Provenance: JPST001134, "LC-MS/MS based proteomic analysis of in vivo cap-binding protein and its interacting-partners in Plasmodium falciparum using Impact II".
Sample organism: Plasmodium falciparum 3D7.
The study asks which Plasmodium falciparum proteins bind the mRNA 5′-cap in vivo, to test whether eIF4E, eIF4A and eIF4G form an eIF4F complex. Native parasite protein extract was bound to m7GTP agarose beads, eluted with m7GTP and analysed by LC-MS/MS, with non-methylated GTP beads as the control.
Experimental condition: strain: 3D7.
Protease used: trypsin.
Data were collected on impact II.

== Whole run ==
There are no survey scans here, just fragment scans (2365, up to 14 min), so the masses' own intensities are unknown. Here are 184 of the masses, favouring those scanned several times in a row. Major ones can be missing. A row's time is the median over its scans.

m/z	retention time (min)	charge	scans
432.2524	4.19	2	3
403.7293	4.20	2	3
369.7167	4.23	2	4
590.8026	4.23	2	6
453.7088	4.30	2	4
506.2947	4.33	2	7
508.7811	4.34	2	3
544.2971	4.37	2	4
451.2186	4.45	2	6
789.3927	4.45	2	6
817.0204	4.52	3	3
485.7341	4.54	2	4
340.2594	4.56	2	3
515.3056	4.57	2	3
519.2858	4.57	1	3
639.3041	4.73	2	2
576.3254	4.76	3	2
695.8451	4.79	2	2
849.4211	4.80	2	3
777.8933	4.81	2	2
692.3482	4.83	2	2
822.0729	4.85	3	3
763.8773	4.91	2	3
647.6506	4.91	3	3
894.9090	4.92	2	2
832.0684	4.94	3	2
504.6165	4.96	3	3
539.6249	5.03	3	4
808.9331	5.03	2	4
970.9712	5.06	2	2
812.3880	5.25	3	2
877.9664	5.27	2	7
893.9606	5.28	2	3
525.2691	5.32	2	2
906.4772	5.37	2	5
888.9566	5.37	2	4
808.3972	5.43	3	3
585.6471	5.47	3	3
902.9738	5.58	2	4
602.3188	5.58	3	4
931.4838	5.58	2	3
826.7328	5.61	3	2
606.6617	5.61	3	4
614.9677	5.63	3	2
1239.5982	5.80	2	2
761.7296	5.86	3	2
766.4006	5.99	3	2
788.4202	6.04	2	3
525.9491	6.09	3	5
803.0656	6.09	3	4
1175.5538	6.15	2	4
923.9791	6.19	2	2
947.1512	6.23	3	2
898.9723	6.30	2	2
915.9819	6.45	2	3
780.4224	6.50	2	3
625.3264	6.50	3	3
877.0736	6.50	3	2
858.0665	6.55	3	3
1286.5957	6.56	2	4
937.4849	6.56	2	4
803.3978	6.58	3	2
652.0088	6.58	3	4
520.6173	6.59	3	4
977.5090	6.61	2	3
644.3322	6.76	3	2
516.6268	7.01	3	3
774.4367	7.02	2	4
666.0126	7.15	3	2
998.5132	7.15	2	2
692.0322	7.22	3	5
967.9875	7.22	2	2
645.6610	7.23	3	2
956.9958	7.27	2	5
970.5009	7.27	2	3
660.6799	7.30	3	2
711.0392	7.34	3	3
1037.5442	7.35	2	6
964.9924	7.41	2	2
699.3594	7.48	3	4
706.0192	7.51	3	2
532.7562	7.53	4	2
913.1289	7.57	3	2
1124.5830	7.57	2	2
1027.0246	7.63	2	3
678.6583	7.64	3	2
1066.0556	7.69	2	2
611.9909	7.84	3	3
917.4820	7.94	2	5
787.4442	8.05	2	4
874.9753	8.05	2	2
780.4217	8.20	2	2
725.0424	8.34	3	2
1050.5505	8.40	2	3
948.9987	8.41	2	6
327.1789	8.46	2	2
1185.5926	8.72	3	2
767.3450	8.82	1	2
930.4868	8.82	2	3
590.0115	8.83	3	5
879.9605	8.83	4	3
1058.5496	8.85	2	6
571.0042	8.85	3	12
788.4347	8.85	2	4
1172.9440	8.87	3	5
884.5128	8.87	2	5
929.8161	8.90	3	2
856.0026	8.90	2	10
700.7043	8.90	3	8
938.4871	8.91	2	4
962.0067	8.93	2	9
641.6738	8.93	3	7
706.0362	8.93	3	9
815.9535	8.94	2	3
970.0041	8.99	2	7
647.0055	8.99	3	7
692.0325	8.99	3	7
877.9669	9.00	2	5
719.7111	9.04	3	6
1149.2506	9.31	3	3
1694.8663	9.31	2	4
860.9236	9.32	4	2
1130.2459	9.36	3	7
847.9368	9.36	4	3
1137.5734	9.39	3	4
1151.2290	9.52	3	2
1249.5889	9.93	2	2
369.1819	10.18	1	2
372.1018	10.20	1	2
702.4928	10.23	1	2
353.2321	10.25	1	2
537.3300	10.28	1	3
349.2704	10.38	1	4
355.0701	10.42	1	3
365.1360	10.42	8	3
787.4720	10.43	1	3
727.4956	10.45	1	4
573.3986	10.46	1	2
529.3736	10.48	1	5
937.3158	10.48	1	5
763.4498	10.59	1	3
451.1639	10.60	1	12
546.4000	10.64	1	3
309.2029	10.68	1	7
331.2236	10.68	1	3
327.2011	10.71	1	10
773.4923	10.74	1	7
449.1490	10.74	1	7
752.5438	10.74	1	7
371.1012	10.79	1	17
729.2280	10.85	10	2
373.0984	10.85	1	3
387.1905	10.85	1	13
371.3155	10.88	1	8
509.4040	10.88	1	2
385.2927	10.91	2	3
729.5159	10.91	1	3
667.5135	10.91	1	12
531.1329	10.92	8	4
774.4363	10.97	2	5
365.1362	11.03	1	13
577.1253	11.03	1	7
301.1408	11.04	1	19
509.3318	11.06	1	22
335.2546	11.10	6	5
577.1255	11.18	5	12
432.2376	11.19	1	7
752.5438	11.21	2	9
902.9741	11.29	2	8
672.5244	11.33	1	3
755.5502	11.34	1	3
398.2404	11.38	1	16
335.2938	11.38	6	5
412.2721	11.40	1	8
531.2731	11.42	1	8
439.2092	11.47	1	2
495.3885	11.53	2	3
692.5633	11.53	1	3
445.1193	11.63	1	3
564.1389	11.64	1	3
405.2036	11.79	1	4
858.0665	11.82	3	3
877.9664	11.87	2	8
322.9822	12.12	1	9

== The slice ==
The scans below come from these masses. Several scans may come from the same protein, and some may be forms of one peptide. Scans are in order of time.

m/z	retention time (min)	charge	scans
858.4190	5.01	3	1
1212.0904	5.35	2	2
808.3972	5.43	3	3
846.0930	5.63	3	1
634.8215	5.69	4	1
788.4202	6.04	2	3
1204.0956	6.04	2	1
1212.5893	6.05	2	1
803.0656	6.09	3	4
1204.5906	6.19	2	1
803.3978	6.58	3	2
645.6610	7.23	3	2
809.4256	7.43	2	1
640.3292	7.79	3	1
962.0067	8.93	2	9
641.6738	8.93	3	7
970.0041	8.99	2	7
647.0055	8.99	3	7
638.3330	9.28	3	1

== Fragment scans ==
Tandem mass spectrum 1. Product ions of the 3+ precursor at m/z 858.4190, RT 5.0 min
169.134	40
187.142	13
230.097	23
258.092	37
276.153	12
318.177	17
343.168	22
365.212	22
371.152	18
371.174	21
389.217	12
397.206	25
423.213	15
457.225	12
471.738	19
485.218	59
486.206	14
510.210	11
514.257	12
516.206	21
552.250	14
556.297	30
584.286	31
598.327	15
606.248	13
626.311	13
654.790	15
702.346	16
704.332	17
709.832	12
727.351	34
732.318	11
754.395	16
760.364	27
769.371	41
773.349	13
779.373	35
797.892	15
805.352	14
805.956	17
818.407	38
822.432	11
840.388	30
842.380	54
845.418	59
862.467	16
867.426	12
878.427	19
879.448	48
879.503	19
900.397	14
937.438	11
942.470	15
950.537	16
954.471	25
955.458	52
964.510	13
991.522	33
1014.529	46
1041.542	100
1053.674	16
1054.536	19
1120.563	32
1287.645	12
Top candidate: unknown

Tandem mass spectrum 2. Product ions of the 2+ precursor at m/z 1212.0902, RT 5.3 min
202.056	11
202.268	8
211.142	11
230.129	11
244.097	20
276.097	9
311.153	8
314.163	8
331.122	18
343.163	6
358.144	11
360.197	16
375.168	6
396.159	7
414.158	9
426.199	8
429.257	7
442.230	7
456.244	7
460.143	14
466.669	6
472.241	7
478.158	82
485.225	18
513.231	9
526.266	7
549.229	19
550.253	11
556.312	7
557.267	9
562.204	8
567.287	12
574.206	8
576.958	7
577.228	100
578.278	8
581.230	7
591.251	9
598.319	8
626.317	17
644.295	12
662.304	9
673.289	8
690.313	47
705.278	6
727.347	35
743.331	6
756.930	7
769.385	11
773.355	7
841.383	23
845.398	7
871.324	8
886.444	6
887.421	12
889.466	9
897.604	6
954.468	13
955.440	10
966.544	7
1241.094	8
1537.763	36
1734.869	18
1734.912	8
Top candidate: SDQM[Oxidation]VLPVPC[Carbamidomethyl]LNVINGGSHAGNK
Conf.: 90%
From: Enolase (ENO, Q8IJN7)
Matched peaks: 211.142 = internal LP, 331.122 = b(3), 360.197 = internal M[Oxidation]VL, 375.168 = internal QM[Oxidation]V, 414.158 = b(4)-CH4SO, 460.143 = b(4)-H2O, 478.158 = b(4), 513.231 = b(5)-CH4SO, 526.266 = y(5), 549.229 = a(5), 577.228 = b(5), 626.317 = b(6)-CH4SO, 673.289 = b(6)-NH3, 690.313 = b(6), 727.347 = y(8), 769.385 = y(15)++, 841.383 = y(9), 886.444 = b(8), 954.468 = y(10), 1537.763 = y(15)

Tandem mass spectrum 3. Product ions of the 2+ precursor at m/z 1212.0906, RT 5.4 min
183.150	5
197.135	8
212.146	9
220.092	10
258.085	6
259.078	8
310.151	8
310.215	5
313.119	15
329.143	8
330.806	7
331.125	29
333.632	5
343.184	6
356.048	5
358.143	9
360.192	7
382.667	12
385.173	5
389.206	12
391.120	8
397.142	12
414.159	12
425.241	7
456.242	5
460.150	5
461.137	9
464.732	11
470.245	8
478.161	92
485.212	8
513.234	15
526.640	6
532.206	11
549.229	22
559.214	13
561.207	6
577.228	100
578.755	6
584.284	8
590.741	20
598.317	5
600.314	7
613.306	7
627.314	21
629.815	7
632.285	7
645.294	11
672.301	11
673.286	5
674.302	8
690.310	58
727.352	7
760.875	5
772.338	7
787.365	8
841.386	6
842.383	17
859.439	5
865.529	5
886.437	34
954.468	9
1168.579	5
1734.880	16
Same precursor as scan 2 and at about the same time. The peaks in common include scan 2's b(3), b(4), b(5), b(6), b(8), y(8), y(9) and y(10).
Top candidate: SDQM[Oxidation]VLPVPC[Carbamidomethyl]LNVINGGSHAGNK
Conf.: 99%
From: Enolase (ENO, Q8IJN7)
Matched peaks: 310.215 = internal VLP, 313.119 = b(3)-H2O, 331.125 = b(3), 360.192 = internal M[Oxidation]VL, 414.159 = b(4)-CH4SO, 460.150 = b(4)-H2O, 461.137 = b(4)-NH3, 470.245 = internal VPC[Carbamidomethyl]L, 478.161 = b(4), 549.229 = a(5), 559.214 = b(5)-H2O, 577.228 = b(5), 584.284 = internal PC[Carbamidomethyl]LNV, 613.306 = y(6), 672.301 = b(6)-H2O, 673.286 = b(6)-NH3, 690.310 = b(6), 727.352 = y(8), 760.875 = y(15)-NH3++, 787.365 = b(7), 841.386 = y(9), 886.437 = b(8), 954.468 = y(10), 1168.579 = y(22)++

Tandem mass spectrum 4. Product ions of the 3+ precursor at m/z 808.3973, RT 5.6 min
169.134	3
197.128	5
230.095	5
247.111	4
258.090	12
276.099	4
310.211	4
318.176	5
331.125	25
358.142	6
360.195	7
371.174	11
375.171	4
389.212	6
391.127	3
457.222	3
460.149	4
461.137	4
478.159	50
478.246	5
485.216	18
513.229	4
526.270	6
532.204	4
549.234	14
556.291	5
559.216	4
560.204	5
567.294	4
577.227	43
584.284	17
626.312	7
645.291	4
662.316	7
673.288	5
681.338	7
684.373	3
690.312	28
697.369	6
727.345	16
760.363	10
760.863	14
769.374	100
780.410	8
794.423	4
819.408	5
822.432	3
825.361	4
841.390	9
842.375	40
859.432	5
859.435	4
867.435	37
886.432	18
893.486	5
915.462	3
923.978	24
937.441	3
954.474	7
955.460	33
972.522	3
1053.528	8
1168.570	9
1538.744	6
Same neutral mass as scan 3, at another charge and at about the same time. Recurring here: that scan's b(4), b(5), b(6), b(8), y(8), y(9), y(10) and y(22)++.
Top candidate: SDQM[Oxidation]VLPVPC[Carbamidomethyl]LNVINGGSHAGNK
Conf.: 99%
From: Enolase (ENO, Q8IJN7)
Matched peaks: 169.134 = internal PV-CO, 197.128 = internal PV, 230.095 = internal PC[Carbamidomethyl]-CO, 247.111 = internal M[Oxidation]V, 258.090 = internal PC[Carbamidomethyl], 276.099 = internal QM[Oxidation], 310.211 = internal VLP, 318.176 = y(3), 331.125 = b(3), 360.195 = internal M[Oxidation]VL, 371.174 = internal PC[Carbamidomethyl]L, 375.171 = internal QM[Oxidation]V, 389.212 = y(4), 391.127 = internal DQM[Oxidation], 460.149 = b(4)-H2O, 461.137 = b(4)-NH3, 478.159 = b(4), 485.216 = internal PC[Carbamidomethyl]LN, 513.229 = b(5)-CH4SO, 526.270 = y(5), 549.234 = a(5), 559.216 = b(5)-H2O, 560.204 = b(5)-NH3, 567.294 = internal PVPC[Carbamidomethyl]L, 577.227 = b(5), 584.284 = internal PC[Carbamidomethyl]LNV, 626.312 = b(6)-CH4SO, 662.316 = a(6), 673.288 = b(6)-NH3, 681.338 = internal PVPC[Carbamidomethyl]LN, 690.312 = b(6), 697.369 = internal PC[Carbamidomethyl]LNVI, 727.345 = y(8), 760.363 = y(15)-H2O++, 760.863 = y(15)-NH3++, 769.374 = y(15)++, 822.432 = b(8)-CH4SO, 841.390 = y(9), 867.435 = y(17)++, 886.432 = b(8), 915.462 = y(18)-NH3++, 923.978 = y(18)++, 937.441 = y(10)-NH3, 954.474 = y(10), 1053.528 = y(11), 1168.570 = y(22)++

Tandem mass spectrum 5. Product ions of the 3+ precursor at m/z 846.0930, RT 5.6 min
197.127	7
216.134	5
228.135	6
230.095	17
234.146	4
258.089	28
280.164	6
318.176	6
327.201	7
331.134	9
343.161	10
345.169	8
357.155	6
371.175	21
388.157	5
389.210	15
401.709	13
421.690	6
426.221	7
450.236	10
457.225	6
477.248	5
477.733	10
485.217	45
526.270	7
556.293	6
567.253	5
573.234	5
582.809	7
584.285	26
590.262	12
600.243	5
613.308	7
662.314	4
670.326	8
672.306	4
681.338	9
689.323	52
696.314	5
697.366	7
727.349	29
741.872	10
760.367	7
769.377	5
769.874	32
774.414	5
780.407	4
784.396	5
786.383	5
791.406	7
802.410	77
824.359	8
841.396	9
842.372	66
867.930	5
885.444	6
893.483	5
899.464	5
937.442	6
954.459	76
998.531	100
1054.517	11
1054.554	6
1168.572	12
Relative to scan 4, this peptide measures about 113.09 Da heavier. Recurring here: that scan's y(3), y(4), y(5) and y(8).
Top candidate: KSDQMVLPVPC[Carbamidomethyl]LNVIN[Deamidated]GGSHAGNK
Conf.: 98%
From: Enolase (ENO, Q8IJN7)
Matched peaks: 197.127 = internal PV, 216.134 = b(2), 228.135 = internal LN, 230.095 = internal PC[Carbamidomethyl]-CO, 258.089 = internal PC[Carbamidomethyl], 318.176 = y(3), 327.201 = internal LNV, 343.161 = internal IN[Deamidated]GG, 345.169 = b(6)++, 357.155 = internal VPC[Carbamidomethyl], 371.175 = internal PC[Carbamidomethyl]L, 389.210 = y(4), 401.709 = b(7)++, 421.690 = y(9)++, 450.236 = b(8)++, 485.217 = internal PC[Carbamidomethyl]LN, 526.270 = y(5), 573.234 = b(5)-NH3, 584.285 = internal PC[Carbamidomethyl]LNV, 590.262 = b(5), 613.308 = y(6), 670.326 = y(7), 672.306 = b(6)-NH3, 681.338 = internal PVPC[Carbamidomethyl]LN, 689.323 = b(6), 697.366 = internal PC[Carbamidomethyl]LNVI, 727.349 = y(8), 741.872 = b(13)++, 769.874 = y(15)++, 774.414 = a(7), 784.396 = b(7)-H2O, 791.406 = b(14)++, 802.410 = b(7), 824.359 = y(9)-H2O, 842.372 = y(9), 867.930 = y(17)++, 899.464 = b(8), 937.442 = y(10)-H2O, 998.531 = b(9), 1054.517 = y(11), 1168.572 = y(12)

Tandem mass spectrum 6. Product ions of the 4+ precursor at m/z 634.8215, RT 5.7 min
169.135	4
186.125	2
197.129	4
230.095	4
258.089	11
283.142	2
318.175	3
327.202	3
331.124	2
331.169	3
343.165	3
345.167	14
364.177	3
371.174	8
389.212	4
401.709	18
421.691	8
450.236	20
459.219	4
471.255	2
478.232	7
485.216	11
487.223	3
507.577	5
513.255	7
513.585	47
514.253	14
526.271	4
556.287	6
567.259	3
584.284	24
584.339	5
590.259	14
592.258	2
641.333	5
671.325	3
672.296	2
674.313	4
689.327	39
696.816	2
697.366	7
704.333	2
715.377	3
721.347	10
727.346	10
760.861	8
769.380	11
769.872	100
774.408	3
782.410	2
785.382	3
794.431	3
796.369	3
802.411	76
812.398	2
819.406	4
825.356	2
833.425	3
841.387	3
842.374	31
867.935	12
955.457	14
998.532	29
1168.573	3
The same neutral mass as scan 5, in a different charge state and at about the same time. Shared peaks include scan 5's y(4), y(5), y(8), y(9), y(9)++, y(12), y(15)++ and y(17)++.
Top candidate: KSDQMVLPVPC[Carbamidomethyl]LNVIN[Deamidated]GGSHAGNK
Conf.: 99%
From: Enolase (ENO, Q8IJN7)
Matched peaks: 169.135 = internal PV-CO, 197.129 = internal PV, 230.095 = internal PC[Carbamidomethyl]-CO, 258.089 = internal PC[Carbamidomethyl], 318.175 = y(3), 327.202 = internal LNV, 331.124 = internal SDQ, 345.167 = b(6)++, 364.177 = y(8)++, 371.174 = internal PC[Carbamidomethyl]L, 389.212 = y(4), 401.709 = b(7)++, 421.691 = y(9)++, 450.236 = b(8)++, 459.219 = b(4), 478.232 = y(10)++, 485.216 = internal PC[Carbamidomethyl]LN, 513.585 = y(15)+++, 526.271 = y(5), 584.284 = internal PC[Carbamidomethyl]LNV, 590.259 = b(5), 641.333 = y(13)++, 672.296 = b(6)-NH3, 689.327 = b(6), 697.366 = internal PC[Carbamidomethyl]LNVI, 721.347 = y(14)++, 727.346 = y(8), 760.861 = y(15)-H2O++, 769.872 = y(15)++, 782.410 = b(14)-H2O++, 785.382 = b(7)-NH3, 802.411 = b(7), 819.406 = y(16)++, 842.374 = y(9), 867.935 = y(17)++, 955.457 = y(10), 998.532 = b(9), 1168.573 = y(12)

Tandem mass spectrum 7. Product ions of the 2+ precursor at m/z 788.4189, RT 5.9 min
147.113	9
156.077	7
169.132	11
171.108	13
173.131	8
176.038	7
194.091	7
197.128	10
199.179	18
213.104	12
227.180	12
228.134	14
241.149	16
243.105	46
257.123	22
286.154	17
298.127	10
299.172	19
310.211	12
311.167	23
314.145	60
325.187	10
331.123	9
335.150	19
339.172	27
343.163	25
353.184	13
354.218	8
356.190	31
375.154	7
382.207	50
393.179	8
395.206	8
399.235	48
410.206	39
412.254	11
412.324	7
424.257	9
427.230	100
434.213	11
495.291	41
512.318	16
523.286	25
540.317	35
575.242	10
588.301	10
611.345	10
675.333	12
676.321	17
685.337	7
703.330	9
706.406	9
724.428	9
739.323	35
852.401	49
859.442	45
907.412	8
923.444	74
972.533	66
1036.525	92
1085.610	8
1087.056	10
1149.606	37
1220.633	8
Top candidate: LGANAILAISM[Oxidation]AVC[Carbamidomethyl]R
Conf.: 99%
From: Enolase (ENO, Q8IJN7)
Matched peaks: 257.123 = internal ANA, 299.172 = internal NAI, 314.145 = internal GANA, 335.150 = y(2), 339.172 = b(4)-NH3, 356.190 = b(4), 399.235 = a(5), 410.206 = b(5)-NH3, 412.254 = internal NAIL, 427.230 = b(5), 434.213 = y(3), 512.318 = a(6), 523.286 = b(6)-NH3, 540.317 = b(6), 724.428 = b(8), 739.323 = y(6), 852.401 = y(7), 859.442 = y(8)-CH4SO, 923.444 = y(8), 1036.525 = y(9), 1085.610 = y(10)-CH4SO, 1149.606 = y(10), 1220.633 = y(11)

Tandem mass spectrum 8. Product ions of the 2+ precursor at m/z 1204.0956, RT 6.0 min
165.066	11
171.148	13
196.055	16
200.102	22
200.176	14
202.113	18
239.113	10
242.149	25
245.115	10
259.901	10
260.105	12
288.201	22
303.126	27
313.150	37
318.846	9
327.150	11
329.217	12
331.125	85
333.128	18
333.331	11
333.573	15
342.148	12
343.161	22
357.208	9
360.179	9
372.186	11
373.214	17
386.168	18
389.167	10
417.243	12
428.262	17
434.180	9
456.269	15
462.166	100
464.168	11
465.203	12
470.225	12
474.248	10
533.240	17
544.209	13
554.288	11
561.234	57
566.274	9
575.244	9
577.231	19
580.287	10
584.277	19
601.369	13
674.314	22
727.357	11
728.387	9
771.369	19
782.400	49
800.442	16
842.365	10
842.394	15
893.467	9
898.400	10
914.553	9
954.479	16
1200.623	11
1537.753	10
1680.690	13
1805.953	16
Against scan 2, this peptide measures about 15.99 Da lighter. Recurring here: that scan's b(3), y(8), y(10) and y(15). Shifted by that mass: scan 2's b(4) to 462.166, b(5) to 561.234, b(6) to 674.314.
Top candidate: SDQMVLPVPC[Carbamidomethyl]LNVINGGSHAGNK
Conf.: 90%
From: Enolase (ENO, Q8IJN7)
Matched peaks: 303.126 = a(3), 331.125 = b(3), 372.186 = y(4)-NH3, 462.166 = b(4), 533.240 = a(5), 544.209 = b(5)-NH3, 561.234 = b(5), 674.314 = b(6), 727.357 = y(8), 771.369 = b(7), 954.479 = y(10), 1537.753 = y(15)

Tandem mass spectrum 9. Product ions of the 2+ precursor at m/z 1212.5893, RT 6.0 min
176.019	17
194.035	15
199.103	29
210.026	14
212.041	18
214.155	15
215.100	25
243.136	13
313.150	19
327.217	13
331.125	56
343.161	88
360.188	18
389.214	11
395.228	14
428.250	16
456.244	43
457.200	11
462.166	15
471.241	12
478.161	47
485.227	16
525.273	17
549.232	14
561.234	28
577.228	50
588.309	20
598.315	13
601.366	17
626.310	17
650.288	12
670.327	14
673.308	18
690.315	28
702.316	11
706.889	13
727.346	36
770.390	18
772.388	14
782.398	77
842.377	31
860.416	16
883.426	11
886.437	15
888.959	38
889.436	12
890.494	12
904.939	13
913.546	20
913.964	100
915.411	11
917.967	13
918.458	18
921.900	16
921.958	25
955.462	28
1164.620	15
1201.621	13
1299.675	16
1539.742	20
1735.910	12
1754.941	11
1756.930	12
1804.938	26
Against scan 4, the neutral mass is about 0.99 Da heavier. Recurring here: scan 4's b(3), b(4), b(5), b(6), b(8), y(4) and y(8). Shifted by that mass: scan 4's y(9) to 842.377, y(10) to 955.462.
Top candidate: SDQM[Oxidation]VLPVPC[Carbamidomethyl]LNVIN[Deamidated]GGSHAGNK
Conf.: 90%
From: Enolase (ENO, Q8IJN7)
Matched peaks: 331.125 = b(3), 343.161 = internal IN[Deamidated]GG, 389.214 = y(4), 478.161 = b(4), 549.232 = a(5), 577.228 = b(5), 670.327 = y(7), 690.315 = b(6), 727.346 = y(8), 842.377 = y(9), 886.437 = b(8), 955.462 = y(10)

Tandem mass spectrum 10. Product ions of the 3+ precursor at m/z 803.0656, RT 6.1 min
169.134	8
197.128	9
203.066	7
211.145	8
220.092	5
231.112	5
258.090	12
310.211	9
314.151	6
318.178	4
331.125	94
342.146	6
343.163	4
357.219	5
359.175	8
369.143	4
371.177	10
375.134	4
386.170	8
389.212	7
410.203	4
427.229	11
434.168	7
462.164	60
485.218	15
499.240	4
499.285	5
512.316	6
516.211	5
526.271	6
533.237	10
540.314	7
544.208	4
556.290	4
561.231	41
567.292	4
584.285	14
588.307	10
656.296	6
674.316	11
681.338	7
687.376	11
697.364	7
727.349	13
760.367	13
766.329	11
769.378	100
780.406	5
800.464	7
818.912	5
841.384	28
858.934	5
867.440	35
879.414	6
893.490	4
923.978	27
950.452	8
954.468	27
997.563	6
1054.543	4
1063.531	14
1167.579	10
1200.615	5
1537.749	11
Same neutral mass as scan 8, in a different charge state and at about the same time. Shared peaks include scan 8's b(3), b(4), b(5), b(6), y(8), y(10) and y(15).
Top candidate: SDQMVLPVPC[Carbamidomethyl]LNVINGGSHAGNK
Conf.: 99%
From: Enolase (ENO, Q8IJN7)
Matched peaks: 169.134 = internal PV-CO, 197.128 = internal PV, 203.066 = b(2), 211.145 = internal LP, 258.090 = internal PC[Carbamidomethyl], 310.211 = internal VLP, 318.178 = y(3), 331.125 = b(3), 359.175 = internal QMV, 371.177 = internal PC[Carbamidomethyl]L, 375.134 = internal DQM, 389.212 = y(4), 434.168 = a(4), 462.164 = b(4), 485.218 = internal PC[Carbamidomethyl]LN, 526.271 = y(5), 533.237 = a(5), 544.208 = b(5)-NH3, 561.231 = b(5), 567.292 = internal PVPC[Carbamidomethyl]L, 584.285 = internal PC[Carbamidomethyl]LNV, 656.296 = b(6)-H2O, 674.316 = b(6), 681.338 = internal PVPC[Carbamidomethyl]LN, 697.364 = internal PC[Carbamidomethyl]LNVI, 727.349 = y(8), 760.367 = y(15)-H2O++, 769.378 = y(15)++, 818.912 = y(16)++, 841.384 = y(9), 858.934 = y(17)-NH3++, 867.440 = y(17)++, 923.978 = y(18)++, 950.452 = b(9)-NH3, 954.468 = y(10), 1167.579 = y(12), 1537.749 = y(15)

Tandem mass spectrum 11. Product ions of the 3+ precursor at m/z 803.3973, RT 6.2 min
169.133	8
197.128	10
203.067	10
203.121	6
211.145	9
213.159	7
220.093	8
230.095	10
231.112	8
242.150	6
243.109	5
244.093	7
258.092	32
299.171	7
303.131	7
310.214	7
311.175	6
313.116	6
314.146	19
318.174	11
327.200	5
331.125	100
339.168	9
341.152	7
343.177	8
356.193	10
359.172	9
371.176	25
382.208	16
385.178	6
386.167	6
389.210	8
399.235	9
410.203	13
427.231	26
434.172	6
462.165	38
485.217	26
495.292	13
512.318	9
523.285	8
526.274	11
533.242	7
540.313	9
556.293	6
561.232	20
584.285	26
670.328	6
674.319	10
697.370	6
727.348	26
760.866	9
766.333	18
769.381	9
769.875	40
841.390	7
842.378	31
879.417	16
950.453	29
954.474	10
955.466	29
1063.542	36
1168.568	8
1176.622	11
Relative to scan 8, this peptide measures about 0.99 Da heavier. Recurring here: that scan's b(3), b(4), b(5), b(6) and y(8). Moved by the same mass: scan 8's y(10) to 955.466.
Top candidate: SDQMVLPVPC[Carbamidomethyl]LNVIN[Deamidated]GGSHAGNK
Conf.: 95%
From: Enolase (ENO, Q8IJN7)
Matched peaks: 169.133 = internal PV-CO, 197.128 = internal PV, 203.067 = b(2), 211.145 = internal LP, 213.159 = internal VL, 230.095 = internal PC[Carbamidomethyl]-CO, 243.109 = internal AGN, 244.093 = internal DQ, 258.092 = internal PC[Carbamidomethyl], 303.131 = a(3), 310.214 = internal VLP, 313.116 = b(3)-H2O, 318.174 = y(3), 327.200 = internal LNV, 331.125 = b(3), 371.176 = internal PC[Carbamidomethyl]L, 389.210 = y(4), 434.172 = a(4), 462.165 = b(4), 485.217 = internal PC[Carbamidomethyl]LN, 526.274 = y(5), 533.242 = a(5), 561.232 = b(5), 584.285 = internal PC[Carbamidomethyl]LNV, 670.328 = y(7), 674.319 = b(6), 697.370 = internal PC[Carbamidomethyl]LNVI, 727.348 = y(8), 760.866 = y(15)-H2O++, 769.875 = y(15)++, 842.378 = y(9), 955.466 = y(10), 1168.568 = y(12)

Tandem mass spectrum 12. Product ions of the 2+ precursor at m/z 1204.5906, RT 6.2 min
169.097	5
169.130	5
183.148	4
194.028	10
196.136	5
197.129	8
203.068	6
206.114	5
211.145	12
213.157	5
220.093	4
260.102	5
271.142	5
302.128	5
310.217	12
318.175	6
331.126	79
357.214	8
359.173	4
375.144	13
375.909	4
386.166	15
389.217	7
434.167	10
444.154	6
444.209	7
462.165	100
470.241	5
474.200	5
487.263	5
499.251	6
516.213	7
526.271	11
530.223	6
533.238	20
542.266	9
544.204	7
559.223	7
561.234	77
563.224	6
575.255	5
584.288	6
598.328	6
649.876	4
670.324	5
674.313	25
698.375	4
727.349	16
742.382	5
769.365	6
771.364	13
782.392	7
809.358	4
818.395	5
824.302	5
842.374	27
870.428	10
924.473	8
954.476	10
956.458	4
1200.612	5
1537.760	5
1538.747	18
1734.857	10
The same neutral mass as scan 11, in a different charge state and at about the same time. Recurring here: scan 11's b(5), b(6), y(3), y(4), y(5), y(7), y(8) and y(9).
Top candidate: SDQMVLPVPC[Carbamidomethyl]LNVIN[Deamidated]GGSHAGNK
Conf.: 95%
From: Enolase (ENO, Q8IJN7)
Matched peaks: 183.148 = internal LP-CO, 197.129 = internal PV, 203.068 = b(2), 211.145 = internal LP, 318.175 = y(3), 331.126 = b(3), 359.173 = internal QMV, 389.217 = y(4), 434.167 = a(4), 444.154 = b(4)-H2O, 462.165 = b(4), 470.241 = internal VPC[Carbamidomethyl]L, 474.200 = internal DQMV, 526.271 = y(5), 533.238 = a(5), 544.204 = b(5)-NH3, 561.234 = b(5), 584.288 = internal PC[Carbamidomethyl]LNV, 670.324 = y(7), 674.313 = b(6), 727.349 = y(8), 771.364 = b(7), 842.374 = y(9), 870.428 = b(8), 924.473 = y(18)++, 1538.747 = y(15), 1734.857 = y(17)

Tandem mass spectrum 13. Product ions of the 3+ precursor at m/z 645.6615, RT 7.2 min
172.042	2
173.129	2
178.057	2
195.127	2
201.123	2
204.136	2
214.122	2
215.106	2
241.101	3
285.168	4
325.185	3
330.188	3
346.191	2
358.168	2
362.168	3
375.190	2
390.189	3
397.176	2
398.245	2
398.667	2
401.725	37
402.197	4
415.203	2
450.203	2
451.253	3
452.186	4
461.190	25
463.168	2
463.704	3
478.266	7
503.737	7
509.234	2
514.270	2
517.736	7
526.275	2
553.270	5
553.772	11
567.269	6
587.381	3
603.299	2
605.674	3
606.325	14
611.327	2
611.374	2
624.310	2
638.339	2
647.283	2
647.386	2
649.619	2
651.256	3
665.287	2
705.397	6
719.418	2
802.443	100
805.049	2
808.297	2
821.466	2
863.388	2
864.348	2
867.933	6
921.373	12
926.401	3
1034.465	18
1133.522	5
Top candidate: LSFQEFM[Oxidation]IVPVGAPSFK and a sodium ion in place of a proton (+21.982 Da), position not fixed by the fragments
Conf.: 40%
Alternative assignments: something unlisted (60%)
From: Enolase (ENO, Q8IJN7), if the peptide is right
Matched peaks: 173.129 = a(2), 201.123 = b(2), 325.185 = internal PVGA, 401.725 = y(8)++, 451.253 = y(9)++, 478.266 = y(4), 606.325 = y(6), 705.397 = y(7), 802.443 = y(8), 867.933 = y(15)++, 921.373 = b(7), 1034.465 = b(8), 1133.522 = b(9)

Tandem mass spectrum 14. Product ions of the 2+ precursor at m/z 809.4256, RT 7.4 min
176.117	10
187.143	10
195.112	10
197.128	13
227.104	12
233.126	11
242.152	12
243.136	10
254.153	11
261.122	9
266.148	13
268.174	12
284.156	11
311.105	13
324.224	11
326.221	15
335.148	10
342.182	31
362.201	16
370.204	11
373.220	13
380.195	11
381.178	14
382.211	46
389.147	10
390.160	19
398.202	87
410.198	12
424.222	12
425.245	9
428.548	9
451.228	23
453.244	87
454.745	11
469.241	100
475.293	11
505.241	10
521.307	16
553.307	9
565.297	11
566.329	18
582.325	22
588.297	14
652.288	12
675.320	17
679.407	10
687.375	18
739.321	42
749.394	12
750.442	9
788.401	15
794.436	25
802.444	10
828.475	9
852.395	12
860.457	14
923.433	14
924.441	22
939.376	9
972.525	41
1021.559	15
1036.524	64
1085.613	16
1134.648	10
Against scan 7, the neutral mass is about 42.01 Da heavier. The peaks in common include that scan's y(2), y(6), y(7), y(8) and y(9). Shifted by that mass: scan 7's b(4) to 398.202, b(5) to 469.241, b(6) to 582.325.
Top candidate: [Acetyl]-LGANAILAISM[Oxidation]AVC[Carbamidomethyl]R
Conf.: 75%
Alternative assignments: something unlisted (25%)
From: Enolase (ENO, Q8IJN7), if the peptide is right
Matched peaks: 195.112 = b(2)-H2O, 266.148 = b(3)-H2O, 284.156 = b(3), 335.148 = y(2), 370.204 = a(4), 380.195 = b(4)-H2O, 381.178 = b(4)-NH3, 398.202 = b(4), 451.228 = b(5)-H2O, 469.241 = b(5), 565.297 = b(6)-NH3, 582.325 = b(6), 652.288 = y(5), 675.320 = y(6)-CH4SO, 739.321 = y(6), 788.401 = y(7)-CH4SO, 852.395 = y(7), 923.433 = y(8), 972.525 = y(9)-CH4SO, 1036.524 = y(9), 1085.613 = y(10)-CH4SO

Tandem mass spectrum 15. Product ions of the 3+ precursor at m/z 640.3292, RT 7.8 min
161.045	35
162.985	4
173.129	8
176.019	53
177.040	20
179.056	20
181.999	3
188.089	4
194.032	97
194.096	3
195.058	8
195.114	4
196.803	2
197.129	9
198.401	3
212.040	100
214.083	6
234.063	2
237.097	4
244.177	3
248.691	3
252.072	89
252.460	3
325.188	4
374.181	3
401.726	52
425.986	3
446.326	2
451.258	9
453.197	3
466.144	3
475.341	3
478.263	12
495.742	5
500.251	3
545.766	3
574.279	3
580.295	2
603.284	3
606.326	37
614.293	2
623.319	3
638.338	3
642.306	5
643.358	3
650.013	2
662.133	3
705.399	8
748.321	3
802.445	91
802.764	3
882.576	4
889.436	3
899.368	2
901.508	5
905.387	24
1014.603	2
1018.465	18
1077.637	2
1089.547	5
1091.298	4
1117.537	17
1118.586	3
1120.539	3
Top candidate: LSFQEFMIVPVGAPSFK and a sodium ion in place of a proton (+21.982 Da), position not fixed by the fragments
Conf.: 40%
Alternative assignments: something unlisted (60%)
From: Enolase (ENO, Q8IJN7), if the peptide is right
Matched peaks: 173.129 = a(2), 325.188 = internal PVGA, 401.726 = y(8)++, 451.258 = y(9)++, 478.263 = y(4), 606.326 = y(6), 638.338 = y(12)-NH3++, 705.399 = y(7), 802.445 = y(8), 901.508 = y(9), 905.387 = b(7), 1014.603 = y(10), 1018.465 = b(8), 1089.547 = a(9), 1117.537 = b(9)

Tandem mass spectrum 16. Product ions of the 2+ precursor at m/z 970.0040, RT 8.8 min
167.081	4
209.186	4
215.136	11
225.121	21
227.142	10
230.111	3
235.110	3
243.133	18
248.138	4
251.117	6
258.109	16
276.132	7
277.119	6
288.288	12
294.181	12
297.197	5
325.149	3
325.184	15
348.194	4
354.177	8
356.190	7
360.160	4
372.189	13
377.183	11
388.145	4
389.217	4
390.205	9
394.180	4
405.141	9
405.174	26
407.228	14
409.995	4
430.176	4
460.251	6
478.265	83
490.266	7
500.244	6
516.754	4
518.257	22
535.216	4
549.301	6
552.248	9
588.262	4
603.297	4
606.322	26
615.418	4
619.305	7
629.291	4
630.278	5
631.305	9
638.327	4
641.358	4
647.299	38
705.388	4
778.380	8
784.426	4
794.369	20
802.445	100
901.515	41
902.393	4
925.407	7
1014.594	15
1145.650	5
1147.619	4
Top candidate: [Acetyl]-LSFQEFMIVPVGAPSFK
Conf.: 90%
From: Enolase (ENO, Q8IJN7)
Matched peaks: 215.136 = a(2), 225.121 = b(2)-H2O, 230.111 = internal QE-CO, 243.133 = b(2), 248.138 = internal FQ-CO, 258.109 = internal QE, 276.132 = internal FQ, 277.119 = internal EF, 294.181 = y(2), 325.184 = internal PVGA, 372.189 = b(3)-H2O, 390.205 = b(3), 405.174 = internal FQE, 460.251 = y(4)-H2O, 478.265 = y(4), 490.266 = a(4), 500.244 = b(4)-H2O, 518.257 = b(4), 549.301 = y(5), 606.322 = y(6), 619.305 = a(5), 629.291 = b(5)-H2O, 630.278 = b(5)-NH3, 647.299 = b(5), 705.388 = y(7), 784.426 = y(8)-H2O, 794.369 = b(6), 802.445 = y(8), 901.515 = y(9), 925.407 = b(7), 1014.594 = y(10), 1145.650 = y(11)

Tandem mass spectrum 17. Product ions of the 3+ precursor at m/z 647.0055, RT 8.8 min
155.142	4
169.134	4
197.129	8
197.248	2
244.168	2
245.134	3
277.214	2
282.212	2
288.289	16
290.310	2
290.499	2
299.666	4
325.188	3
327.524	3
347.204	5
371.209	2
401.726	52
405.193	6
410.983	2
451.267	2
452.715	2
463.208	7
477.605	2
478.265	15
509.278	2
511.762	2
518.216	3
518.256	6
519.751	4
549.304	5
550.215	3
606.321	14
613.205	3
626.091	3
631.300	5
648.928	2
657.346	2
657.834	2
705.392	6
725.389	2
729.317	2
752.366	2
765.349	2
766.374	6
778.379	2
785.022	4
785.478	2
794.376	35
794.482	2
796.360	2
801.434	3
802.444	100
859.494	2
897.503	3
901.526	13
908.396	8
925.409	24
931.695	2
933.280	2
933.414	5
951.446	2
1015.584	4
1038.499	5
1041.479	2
The same neutral mass as scan 16, at another charge and at about the same time. The peaks in common include scan 16's b(6), b(7), y(4), y(5), y(6), y(7), y(8) and y(9).
Top candidate: [Acetyl]-LSFQEFMIVPVGAPSFK
Conf.: 85%
Alternative assignments: something unlisted (15%)
From: Enolase (ENO, Q8IJN7)
Matched peaks: 169.134 = internal VP-CO, 197.129 = internal VP, 325.188 = internal PVGA, 401.726 = y(8)++, 451.267 = y(9)++, 478.265 = y(4), 518.256 = b(4), 549.304 = y(5), 606.321 = y(6), 705.392 = y(7), 766.374 = a(6), 794.376 = b(6), 802.444 = y(8), 901.526 = y(9), 908.396 = b(7)-NH3, 925.409 = b(7), 1038.499 = b(8)

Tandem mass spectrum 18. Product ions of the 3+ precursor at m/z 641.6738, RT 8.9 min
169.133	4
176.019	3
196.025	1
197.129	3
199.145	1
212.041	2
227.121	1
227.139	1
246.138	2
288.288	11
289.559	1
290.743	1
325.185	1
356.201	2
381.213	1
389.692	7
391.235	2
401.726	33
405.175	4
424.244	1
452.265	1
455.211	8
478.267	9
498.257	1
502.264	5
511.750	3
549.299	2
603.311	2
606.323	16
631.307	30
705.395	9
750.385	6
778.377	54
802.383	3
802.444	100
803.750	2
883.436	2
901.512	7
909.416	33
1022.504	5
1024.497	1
Compared with scan 16, the neutral mass is about 15.99 Da lighter. Shared peaks include that scan's y(4), y(5), y(6), y(7), y(8) and y(9). Shifted by that mass: that scan's b(2) to 227.139, b(4) to 502.264, b(5) to 631.307, b(6) to 778.377, b(7) to 909.416.
Top candidate: [Delta:H(2)C(2)]-LSFQEFMIVPVGAPSFK
Conf.: 90%
From: Enolase (ENO, Q8IJN7)
Matched peaks: 169.133 = internal VP-CO, 197.129 = internal VP, 199.145 = a(2), 227.139 = b(2), 325.185 = internal PVGA, 356.201 = b(3)-H2O, 381.213 = y(3), 401.726 = y(8)++, 405.175 = internal FQE, 478.267 = y(4), 502.264 = b(4), 549.299 = y(5), 603.311 = a(5), 606.323 = y(6), 631.307 = b(5), 705.395 = y(7), 750.385 = a(6), 778.377 = b(6), 802.444 = y(8), 901.512 = y(9), 909.416 = b(7), 1022.504 = b(8)

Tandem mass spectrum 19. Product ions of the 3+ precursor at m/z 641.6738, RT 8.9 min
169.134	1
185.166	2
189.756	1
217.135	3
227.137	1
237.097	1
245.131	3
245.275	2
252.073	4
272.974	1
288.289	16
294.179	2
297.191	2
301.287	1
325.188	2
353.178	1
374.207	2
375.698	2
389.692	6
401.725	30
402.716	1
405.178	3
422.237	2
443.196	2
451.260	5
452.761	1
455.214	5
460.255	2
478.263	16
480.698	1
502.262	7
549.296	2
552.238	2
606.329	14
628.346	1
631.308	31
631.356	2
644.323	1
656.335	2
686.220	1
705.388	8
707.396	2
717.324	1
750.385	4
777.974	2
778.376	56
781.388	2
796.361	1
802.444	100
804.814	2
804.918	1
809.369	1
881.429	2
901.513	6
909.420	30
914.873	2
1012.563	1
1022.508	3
The same precursor as scan 18 and at about the same time. The peaks in common include that scan's b(8), y(4), y(5), y(6), y(7), y(8), y(8)++ and y(9).
Top candidate: [Delta:H(2)C(2)]-LSFQEFMIVPVGAPSFK
Conf.: 90%
From: Enolase (ENO, Q8IJN7)
Matched peaks: 217.135 = internal MI-CO, 227.137 = b(2), 245.131 = internal MI, 294.179 = y(2), 325.188 = internal PVGA, 374.207 = b(3), 401.725 = y(8)++, 405.178 = internal FQE, 422.237 = internal PVGAP, 451.260 = y(9)++, 460.255 = y(4)-H2O, 478.263 = y(4), 502.262 = b(4), 549.296 = y(5), 606.329 = y(6), 631.308 = b(5), 705.388 = y(7), 750.385 = a(6), 778.376 = b(6), 802.444 = y(8), 901.513 = y(9), 909.420 = b(7), 1022.508 = b(8)

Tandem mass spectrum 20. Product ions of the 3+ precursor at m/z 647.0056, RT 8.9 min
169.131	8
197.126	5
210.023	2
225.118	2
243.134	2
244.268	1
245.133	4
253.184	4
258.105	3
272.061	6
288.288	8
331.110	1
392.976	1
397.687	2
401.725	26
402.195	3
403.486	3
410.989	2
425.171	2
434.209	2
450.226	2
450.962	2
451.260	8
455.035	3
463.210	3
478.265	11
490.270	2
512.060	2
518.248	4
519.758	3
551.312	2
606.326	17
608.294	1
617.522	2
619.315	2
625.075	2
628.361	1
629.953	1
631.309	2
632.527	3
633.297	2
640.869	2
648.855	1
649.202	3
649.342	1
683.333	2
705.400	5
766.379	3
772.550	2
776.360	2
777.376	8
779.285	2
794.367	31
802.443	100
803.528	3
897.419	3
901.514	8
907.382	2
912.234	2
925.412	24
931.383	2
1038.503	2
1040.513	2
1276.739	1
The same precursor as scan 17 and at about the same time. The peaks in common include that scan's b(8), y(4), y(6), y(7), y(8), y(8)++, y(9) and y(9)++.
Top candidate: [Acetyl]-LSFQEFMIVPVGAPSFK
Conf.: 85%
Alternative assignments: something unlisted (15%)
From: Enolase (ENO, Q8IJN7)
Matched peaks: 197.126 = internal VP, 243.134 = b(2), 245.133 = internal MI, 401.725 = y(8)++, 451.260 = y(9)++, 478.265 = y(4), 606.326 = y(6), 705.400 = y(7), 766.379 = a(6), 776.360 = b(6)-H2O, 794.367 = b(6), 802.443 = y(8), 897.419 = a(7), 901.514 = y(9), 925.412 = b(7), 1038.503 = b(8)

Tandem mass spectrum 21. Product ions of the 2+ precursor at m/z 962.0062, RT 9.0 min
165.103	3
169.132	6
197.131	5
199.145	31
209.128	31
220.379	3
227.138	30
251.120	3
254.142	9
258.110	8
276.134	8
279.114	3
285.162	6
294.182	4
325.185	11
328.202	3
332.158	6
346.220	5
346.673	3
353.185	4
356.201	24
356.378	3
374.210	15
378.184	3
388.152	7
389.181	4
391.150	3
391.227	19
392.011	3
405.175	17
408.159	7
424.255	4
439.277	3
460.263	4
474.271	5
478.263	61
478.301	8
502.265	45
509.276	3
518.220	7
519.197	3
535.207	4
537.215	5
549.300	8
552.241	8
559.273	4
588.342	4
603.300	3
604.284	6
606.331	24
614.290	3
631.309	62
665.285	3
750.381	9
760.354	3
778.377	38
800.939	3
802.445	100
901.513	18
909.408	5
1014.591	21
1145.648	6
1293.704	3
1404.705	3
Same neutral mass as scan 18, at another charge and at about the same time. Shared peaks include scan 18's b(5), b(6), b(7), y(4), y(5), y(6), y(8) and y(9).
Top candidate: [Delta:H(2)C(2)]-LSFQEFMIVPVGAPSFK
Conf.: 90%
From: Enolase (ENO, Q8IJN7)
Matched peaks: 199.145 = a(2), 209.128 = b(2)-H2O, 227.138 = b(2), 251.120 = internal FM-CO, 258.110 = internal QE, 276.134 = internal FQ, 279.114 = internal FM, 294.182 = y(2), 325.185 = internal PVGA, 332.158 = internal PSF, 356.201 = b(3)-H2O, 374.210 = b(3), 405.175 = internal FQE, 408.159 = internal EFM, 460.263 = y(4)-H2O, 474.271 = a(4), 478.263 = y(4), 502.265 = b(4), 549.300 = y(5), 552.241 = internal FQEF, 606.331 = y(6), 614.290 = b(5)-NH3, 631.309 = b(5), 750.381 = a(6), 760.354 = b(6)-H2O, 778.377 = b(6), 802.445 = y(8), 901.513 = y(9), 909.408 = b(7), 1014.591 = y(10), 1145.648 = y(11), 1404.705 = y(13)-NH3

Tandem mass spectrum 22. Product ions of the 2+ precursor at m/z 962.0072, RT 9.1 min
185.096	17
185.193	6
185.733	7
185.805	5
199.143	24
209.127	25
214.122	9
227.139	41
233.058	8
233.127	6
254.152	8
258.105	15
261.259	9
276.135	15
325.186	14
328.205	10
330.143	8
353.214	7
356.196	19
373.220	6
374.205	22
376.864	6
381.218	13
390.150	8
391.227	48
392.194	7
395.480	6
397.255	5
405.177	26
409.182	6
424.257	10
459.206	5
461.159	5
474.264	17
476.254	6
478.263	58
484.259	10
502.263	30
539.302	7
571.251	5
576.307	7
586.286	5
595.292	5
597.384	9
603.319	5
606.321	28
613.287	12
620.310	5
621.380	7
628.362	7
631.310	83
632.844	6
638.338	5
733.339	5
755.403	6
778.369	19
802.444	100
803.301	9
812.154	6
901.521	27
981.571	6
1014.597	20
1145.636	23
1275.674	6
The same neutral mass as scan 18, at another charge and at about the same time. Recurring here: that scan's b(4), b(5), b(6), y(3), y(4), y(6), y(8) and y(9).
Top candidate: [Delta:H(2)C(2)]-LSFQEFMIVPVGAPSFK
Conf.: 90%
From: Enolase (ENO, Q8IJN7)
Matched peaks: 199.143 = a(2), 209.127 = b(2)-H2O, 227.139 = b(2), 276.135 = internal FQ, 325.186 = internal PVGA, 356.196 = b(3)-H2O, 374.205 = b(3), 381.218 = y(3), 405.177 = internal FQE, 478.263 = y(4), 484.259 = b(4)-H2O, 502.263 = b(4), 606.321 = y(6), 613.287 = b(5)-H2O, 631.310 = b(5), 638.338 = y(12)-NH3++, 778.369 = b(6), 802.444 = y(8), 901.521 = y(9), 1014.597 = y(10), 1145.636 = y(11), 1275.674 = y(12)-NH3

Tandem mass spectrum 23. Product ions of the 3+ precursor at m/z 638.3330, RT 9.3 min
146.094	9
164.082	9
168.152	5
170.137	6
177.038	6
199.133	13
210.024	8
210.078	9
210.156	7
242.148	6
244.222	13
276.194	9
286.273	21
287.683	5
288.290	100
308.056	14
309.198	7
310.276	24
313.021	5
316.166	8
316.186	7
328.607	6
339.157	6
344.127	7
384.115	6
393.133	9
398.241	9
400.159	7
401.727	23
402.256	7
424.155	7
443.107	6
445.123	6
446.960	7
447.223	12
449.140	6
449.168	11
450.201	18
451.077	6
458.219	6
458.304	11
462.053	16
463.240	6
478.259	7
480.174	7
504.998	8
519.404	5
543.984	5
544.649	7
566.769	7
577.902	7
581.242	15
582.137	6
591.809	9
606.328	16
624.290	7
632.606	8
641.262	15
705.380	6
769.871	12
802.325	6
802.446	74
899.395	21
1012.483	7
Against scan 21, the neutral mass is about 10.02 Da lighter. Recurring here: that scan's y(4), y(6) and y(8). Moved by the same mass: scan 21's b(7) to 899.395.
Top candidate: LSFQEFM[Oxidation]IVPVGAPSFK
Conf.: 90%
From: Enolase (ENO, Q8IJN7)
Matched peaks: 401.727 = y(8)++, 424.155 = internal EFM[Oxidation], 478.259 = y(4), 606.328 = y(6), 802.446 = y(8), 899.395 = b(7), 1012.483 = b(8)

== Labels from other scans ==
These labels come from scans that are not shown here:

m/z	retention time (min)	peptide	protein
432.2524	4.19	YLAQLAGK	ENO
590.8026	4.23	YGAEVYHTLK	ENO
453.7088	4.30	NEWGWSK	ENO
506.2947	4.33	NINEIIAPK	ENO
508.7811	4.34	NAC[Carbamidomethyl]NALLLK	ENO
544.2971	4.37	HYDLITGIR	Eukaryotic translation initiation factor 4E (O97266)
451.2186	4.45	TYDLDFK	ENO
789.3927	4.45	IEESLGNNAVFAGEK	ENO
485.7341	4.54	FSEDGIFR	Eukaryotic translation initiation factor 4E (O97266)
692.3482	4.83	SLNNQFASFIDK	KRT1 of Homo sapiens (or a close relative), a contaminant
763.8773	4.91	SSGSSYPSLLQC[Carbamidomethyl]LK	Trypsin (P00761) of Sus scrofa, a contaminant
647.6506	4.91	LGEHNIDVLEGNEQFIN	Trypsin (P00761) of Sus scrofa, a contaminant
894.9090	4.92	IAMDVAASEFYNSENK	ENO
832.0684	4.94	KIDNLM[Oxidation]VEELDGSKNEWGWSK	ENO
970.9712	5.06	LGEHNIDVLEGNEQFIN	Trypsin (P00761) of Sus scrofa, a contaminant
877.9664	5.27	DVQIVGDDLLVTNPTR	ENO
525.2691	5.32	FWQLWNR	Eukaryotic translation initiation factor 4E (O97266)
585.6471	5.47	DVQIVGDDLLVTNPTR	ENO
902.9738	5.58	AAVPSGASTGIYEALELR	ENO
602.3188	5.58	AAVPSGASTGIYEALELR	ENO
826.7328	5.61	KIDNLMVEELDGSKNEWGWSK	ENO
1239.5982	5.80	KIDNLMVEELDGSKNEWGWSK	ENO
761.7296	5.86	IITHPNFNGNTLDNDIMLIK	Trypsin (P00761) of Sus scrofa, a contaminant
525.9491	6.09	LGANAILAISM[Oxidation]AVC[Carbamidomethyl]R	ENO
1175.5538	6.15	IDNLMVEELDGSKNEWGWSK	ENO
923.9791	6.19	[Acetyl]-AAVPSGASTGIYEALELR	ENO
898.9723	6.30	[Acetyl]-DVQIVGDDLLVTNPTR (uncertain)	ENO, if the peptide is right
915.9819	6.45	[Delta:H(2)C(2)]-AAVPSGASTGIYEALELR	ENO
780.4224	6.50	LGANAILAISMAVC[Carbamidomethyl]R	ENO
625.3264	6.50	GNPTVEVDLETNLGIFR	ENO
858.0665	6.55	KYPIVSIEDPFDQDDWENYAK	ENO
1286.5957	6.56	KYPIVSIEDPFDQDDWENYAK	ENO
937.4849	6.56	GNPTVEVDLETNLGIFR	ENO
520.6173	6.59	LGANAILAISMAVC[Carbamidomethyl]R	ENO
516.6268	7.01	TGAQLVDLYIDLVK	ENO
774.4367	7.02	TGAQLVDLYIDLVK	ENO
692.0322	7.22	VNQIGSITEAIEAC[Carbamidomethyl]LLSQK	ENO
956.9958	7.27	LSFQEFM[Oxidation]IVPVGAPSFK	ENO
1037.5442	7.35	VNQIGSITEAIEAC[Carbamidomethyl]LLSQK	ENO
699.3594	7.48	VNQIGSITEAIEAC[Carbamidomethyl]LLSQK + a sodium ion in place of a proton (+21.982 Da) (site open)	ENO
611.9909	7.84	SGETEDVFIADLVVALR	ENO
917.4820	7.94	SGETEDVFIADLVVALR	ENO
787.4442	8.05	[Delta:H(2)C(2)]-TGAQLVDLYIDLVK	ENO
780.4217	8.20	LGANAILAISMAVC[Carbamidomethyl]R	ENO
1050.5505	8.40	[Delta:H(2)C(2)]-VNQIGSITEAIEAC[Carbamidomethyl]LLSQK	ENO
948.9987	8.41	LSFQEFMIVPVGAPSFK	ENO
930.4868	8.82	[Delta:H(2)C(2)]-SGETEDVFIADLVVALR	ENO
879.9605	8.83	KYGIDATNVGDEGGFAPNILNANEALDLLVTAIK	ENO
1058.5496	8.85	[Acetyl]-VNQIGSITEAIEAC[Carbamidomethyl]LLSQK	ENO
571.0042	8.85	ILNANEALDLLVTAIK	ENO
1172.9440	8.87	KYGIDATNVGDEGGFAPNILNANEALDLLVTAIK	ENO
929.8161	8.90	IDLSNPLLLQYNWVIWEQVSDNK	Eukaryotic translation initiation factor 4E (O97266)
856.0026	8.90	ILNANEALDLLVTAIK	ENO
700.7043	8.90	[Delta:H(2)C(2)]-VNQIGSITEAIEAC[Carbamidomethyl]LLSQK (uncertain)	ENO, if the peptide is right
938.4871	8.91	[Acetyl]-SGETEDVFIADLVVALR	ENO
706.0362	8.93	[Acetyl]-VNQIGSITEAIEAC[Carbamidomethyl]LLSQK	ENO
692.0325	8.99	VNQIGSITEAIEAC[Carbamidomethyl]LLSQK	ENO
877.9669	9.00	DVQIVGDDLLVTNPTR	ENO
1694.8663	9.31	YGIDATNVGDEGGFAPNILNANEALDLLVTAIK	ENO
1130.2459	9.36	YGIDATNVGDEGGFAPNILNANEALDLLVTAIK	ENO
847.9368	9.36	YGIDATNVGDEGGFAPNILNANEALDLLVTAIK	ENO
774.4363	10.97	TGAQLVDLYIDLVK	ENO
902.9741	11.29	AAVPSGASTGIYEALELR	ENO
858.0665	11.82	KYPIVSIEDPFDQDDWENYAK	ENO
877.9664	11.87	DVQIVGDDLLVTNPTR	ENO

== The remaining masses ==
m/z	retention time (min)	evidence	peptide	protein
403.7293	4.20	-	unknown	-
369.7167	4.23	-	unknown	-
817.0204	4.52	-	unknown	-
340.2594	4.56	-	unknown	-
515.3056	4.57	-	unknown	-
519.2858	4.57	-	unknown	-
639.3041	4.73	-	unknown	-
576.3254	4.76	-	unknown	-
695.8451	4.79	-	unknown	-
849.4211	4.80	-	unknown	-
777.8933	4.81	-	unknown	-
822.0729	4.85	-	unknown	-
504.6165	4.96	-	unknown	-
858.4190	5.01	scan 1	unknown	-
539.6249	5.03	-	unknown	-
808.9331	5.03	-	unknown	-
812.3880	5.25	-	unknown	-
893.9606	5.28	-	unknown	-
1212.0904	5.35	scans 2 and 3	SDQM[Oxidation]VLPVPC[Carbamidomethyl]LNVINGGSHAGNK	ENO
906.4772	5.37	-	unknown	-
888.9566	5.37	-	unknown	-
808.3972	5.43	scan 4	SDQM[Oxidation]VLPVPC[Carbamidomethyl]LNVINGGSHAGNK	ENO
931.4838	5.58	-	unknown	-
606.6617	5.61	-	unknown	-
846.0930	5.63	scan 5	KSDQMVLPVPC[Carbamidomethyl]LNVIN[Deamidated]GGSHAGNK	ENO
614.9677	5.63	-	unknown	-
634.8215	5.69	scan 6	KSDQMVLPVPC[Carbamidomethyl]LNVIN[Deamidated]GGSHAGNK	ENO
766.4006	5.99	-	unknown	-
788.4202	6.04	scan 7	LGANAILAISM[Oxidation]AVC[Carbamidomethyl]R	ENO
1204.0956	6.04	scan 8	SDQMVLPVPC[Carbamidomethyl]LNVINGGSHAGNK	ENO
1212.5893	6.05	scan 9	SDQM[Oxidation]VLPVPC[Carbamidomethyl]LNVIN[Deamidated]GGSHAGNK	ENO
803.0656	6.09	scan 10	SDQMVLPVPC[Carbamidomethyl]LNVINGGSHAGNK	ENO
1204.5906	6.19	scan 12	SDQMVLPVPC[Carbamidomethyl]LNVIN[Deamidated]GGSHAGNK	ENO
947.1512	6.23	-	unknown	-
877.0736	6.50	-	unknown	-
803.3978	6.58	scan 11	SDQMVLPVPC[Carbamidomethyl]LNVIN[Deamidated]GGSHAGNK	ENO
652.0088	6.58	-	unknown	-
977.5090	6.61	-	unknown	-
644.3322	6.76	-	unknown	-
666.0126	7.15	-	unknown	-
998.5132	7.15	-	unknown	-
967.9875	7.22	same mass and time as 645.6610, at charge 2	LSFQEFM[Oxidation]IVPVGAPSFK with a sodium ion in place of a proton (+21.982 Da); the site is not settled (only a guess)	ENO, if the peptide is right
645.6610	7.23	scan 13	LSFQEFM[Oxidation]IVPVGAPSFK, carrying a sodium ion in place of a proton (+21.982 Da) at an undetermined site (only a guess)	ENO, if the peptide is right
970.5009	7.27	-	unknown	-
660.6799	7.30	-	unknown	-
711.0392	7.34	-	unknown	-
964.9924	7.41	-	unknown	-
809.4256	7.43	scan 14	[Acetyl]-LGANAILAISM[Oxidation]AVC[Carbamidomethyl]R (uncertain)	ENO, if the peptide is right
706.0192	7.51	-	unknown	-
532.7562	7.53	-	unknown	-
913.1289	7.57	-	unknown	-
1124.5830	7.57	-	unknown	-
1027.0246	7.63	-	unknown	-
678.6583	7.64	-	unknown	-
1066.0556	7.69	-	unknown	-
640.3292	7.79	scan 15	LSFQEFMIVPVGAPSFK with a sodium ion in place of a proton (+21.982 Da) (unlocalised) (only a guess)	ENO, if the peptide is right
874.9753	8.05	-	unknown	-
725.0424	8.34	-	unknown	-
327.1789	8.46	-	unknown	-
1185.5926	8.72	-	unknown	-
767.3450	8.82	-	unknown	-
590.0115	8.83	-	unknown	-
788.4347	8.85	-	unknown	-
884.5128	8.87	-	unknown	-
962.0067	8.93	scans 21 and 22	[Delta:H(2)C(2)]-LSFQEFMIVPVGAPSFK	ENO
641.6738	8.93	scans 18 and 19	[Delta:H(2)C(2)]-LSFQEFMIVPVGAPSFK	ENO
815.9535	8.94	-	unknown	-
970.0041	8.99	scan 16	[Acetyl]-LSFQEFMIVPVGAPSFK	ENO
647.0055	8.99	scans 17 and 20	[Acetyl]-LSFQEFMIVPVGAPSFK	ENO
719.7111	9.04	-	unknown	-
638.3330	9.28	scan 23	LSFQEFM[Oxidation]IVPVGAPSFK	ENO
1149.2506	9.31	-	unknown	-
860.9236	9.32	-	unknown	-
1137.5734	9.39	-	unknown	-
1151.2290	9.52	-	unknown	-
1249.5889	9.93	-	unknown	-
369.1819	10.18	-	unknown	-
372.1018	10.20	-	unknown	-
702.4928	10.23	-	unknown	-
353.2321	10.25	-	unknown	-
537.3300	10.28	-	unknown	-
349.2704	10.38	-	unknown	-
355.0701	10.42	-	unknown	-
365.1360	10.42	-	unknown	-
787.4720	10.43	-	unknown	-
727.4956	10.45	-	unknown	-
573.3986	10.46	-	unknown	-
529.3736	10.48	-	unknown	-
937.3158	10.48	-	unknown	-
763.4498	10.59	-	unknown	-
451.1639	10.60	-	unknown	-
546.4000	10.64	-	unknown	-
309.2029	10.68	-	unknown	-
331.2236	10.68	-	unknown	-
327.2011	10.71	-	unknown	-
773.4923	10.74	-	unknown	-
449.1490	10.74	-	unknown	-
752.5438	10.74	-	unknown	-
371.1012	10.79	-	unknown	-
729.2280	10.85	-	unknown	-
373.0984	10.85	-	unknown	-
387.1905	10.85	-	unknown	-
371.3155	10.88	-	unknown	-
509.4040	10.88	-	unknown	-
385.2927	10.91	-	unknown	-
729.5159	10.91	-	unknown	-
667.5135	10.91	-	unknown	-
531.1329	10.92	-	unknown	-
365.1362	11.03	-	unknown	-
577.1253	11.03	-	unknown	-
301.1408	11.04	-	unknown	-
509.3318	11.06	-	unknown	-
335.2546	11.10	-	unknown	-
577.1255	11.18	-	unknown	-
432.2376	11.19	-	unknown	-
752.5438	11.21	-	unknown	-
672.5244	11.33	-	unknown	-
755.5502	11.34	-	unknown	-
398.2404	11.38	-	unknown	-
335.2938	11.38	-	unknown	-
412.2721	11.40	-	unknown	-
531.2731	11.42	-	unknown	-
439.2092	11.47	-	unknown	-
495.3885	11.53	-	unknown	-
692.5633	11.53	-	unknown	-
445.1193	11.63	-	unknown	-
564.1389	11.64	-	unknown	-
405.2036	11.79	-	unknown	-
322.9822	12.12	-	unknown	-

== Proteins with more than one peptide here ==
- Scans 2, 3, 4, 5, 6, 7, 8, 9, 10, 11, 12, 16, 17, 18, 19, 20, 21, 22 and 23: 4 peptides of Enolase (ENO, Q8IJN7). These scans cover residues 112-126 and 147-187 of its 446 residues. Scans 13, 14 and 15 may belong here too.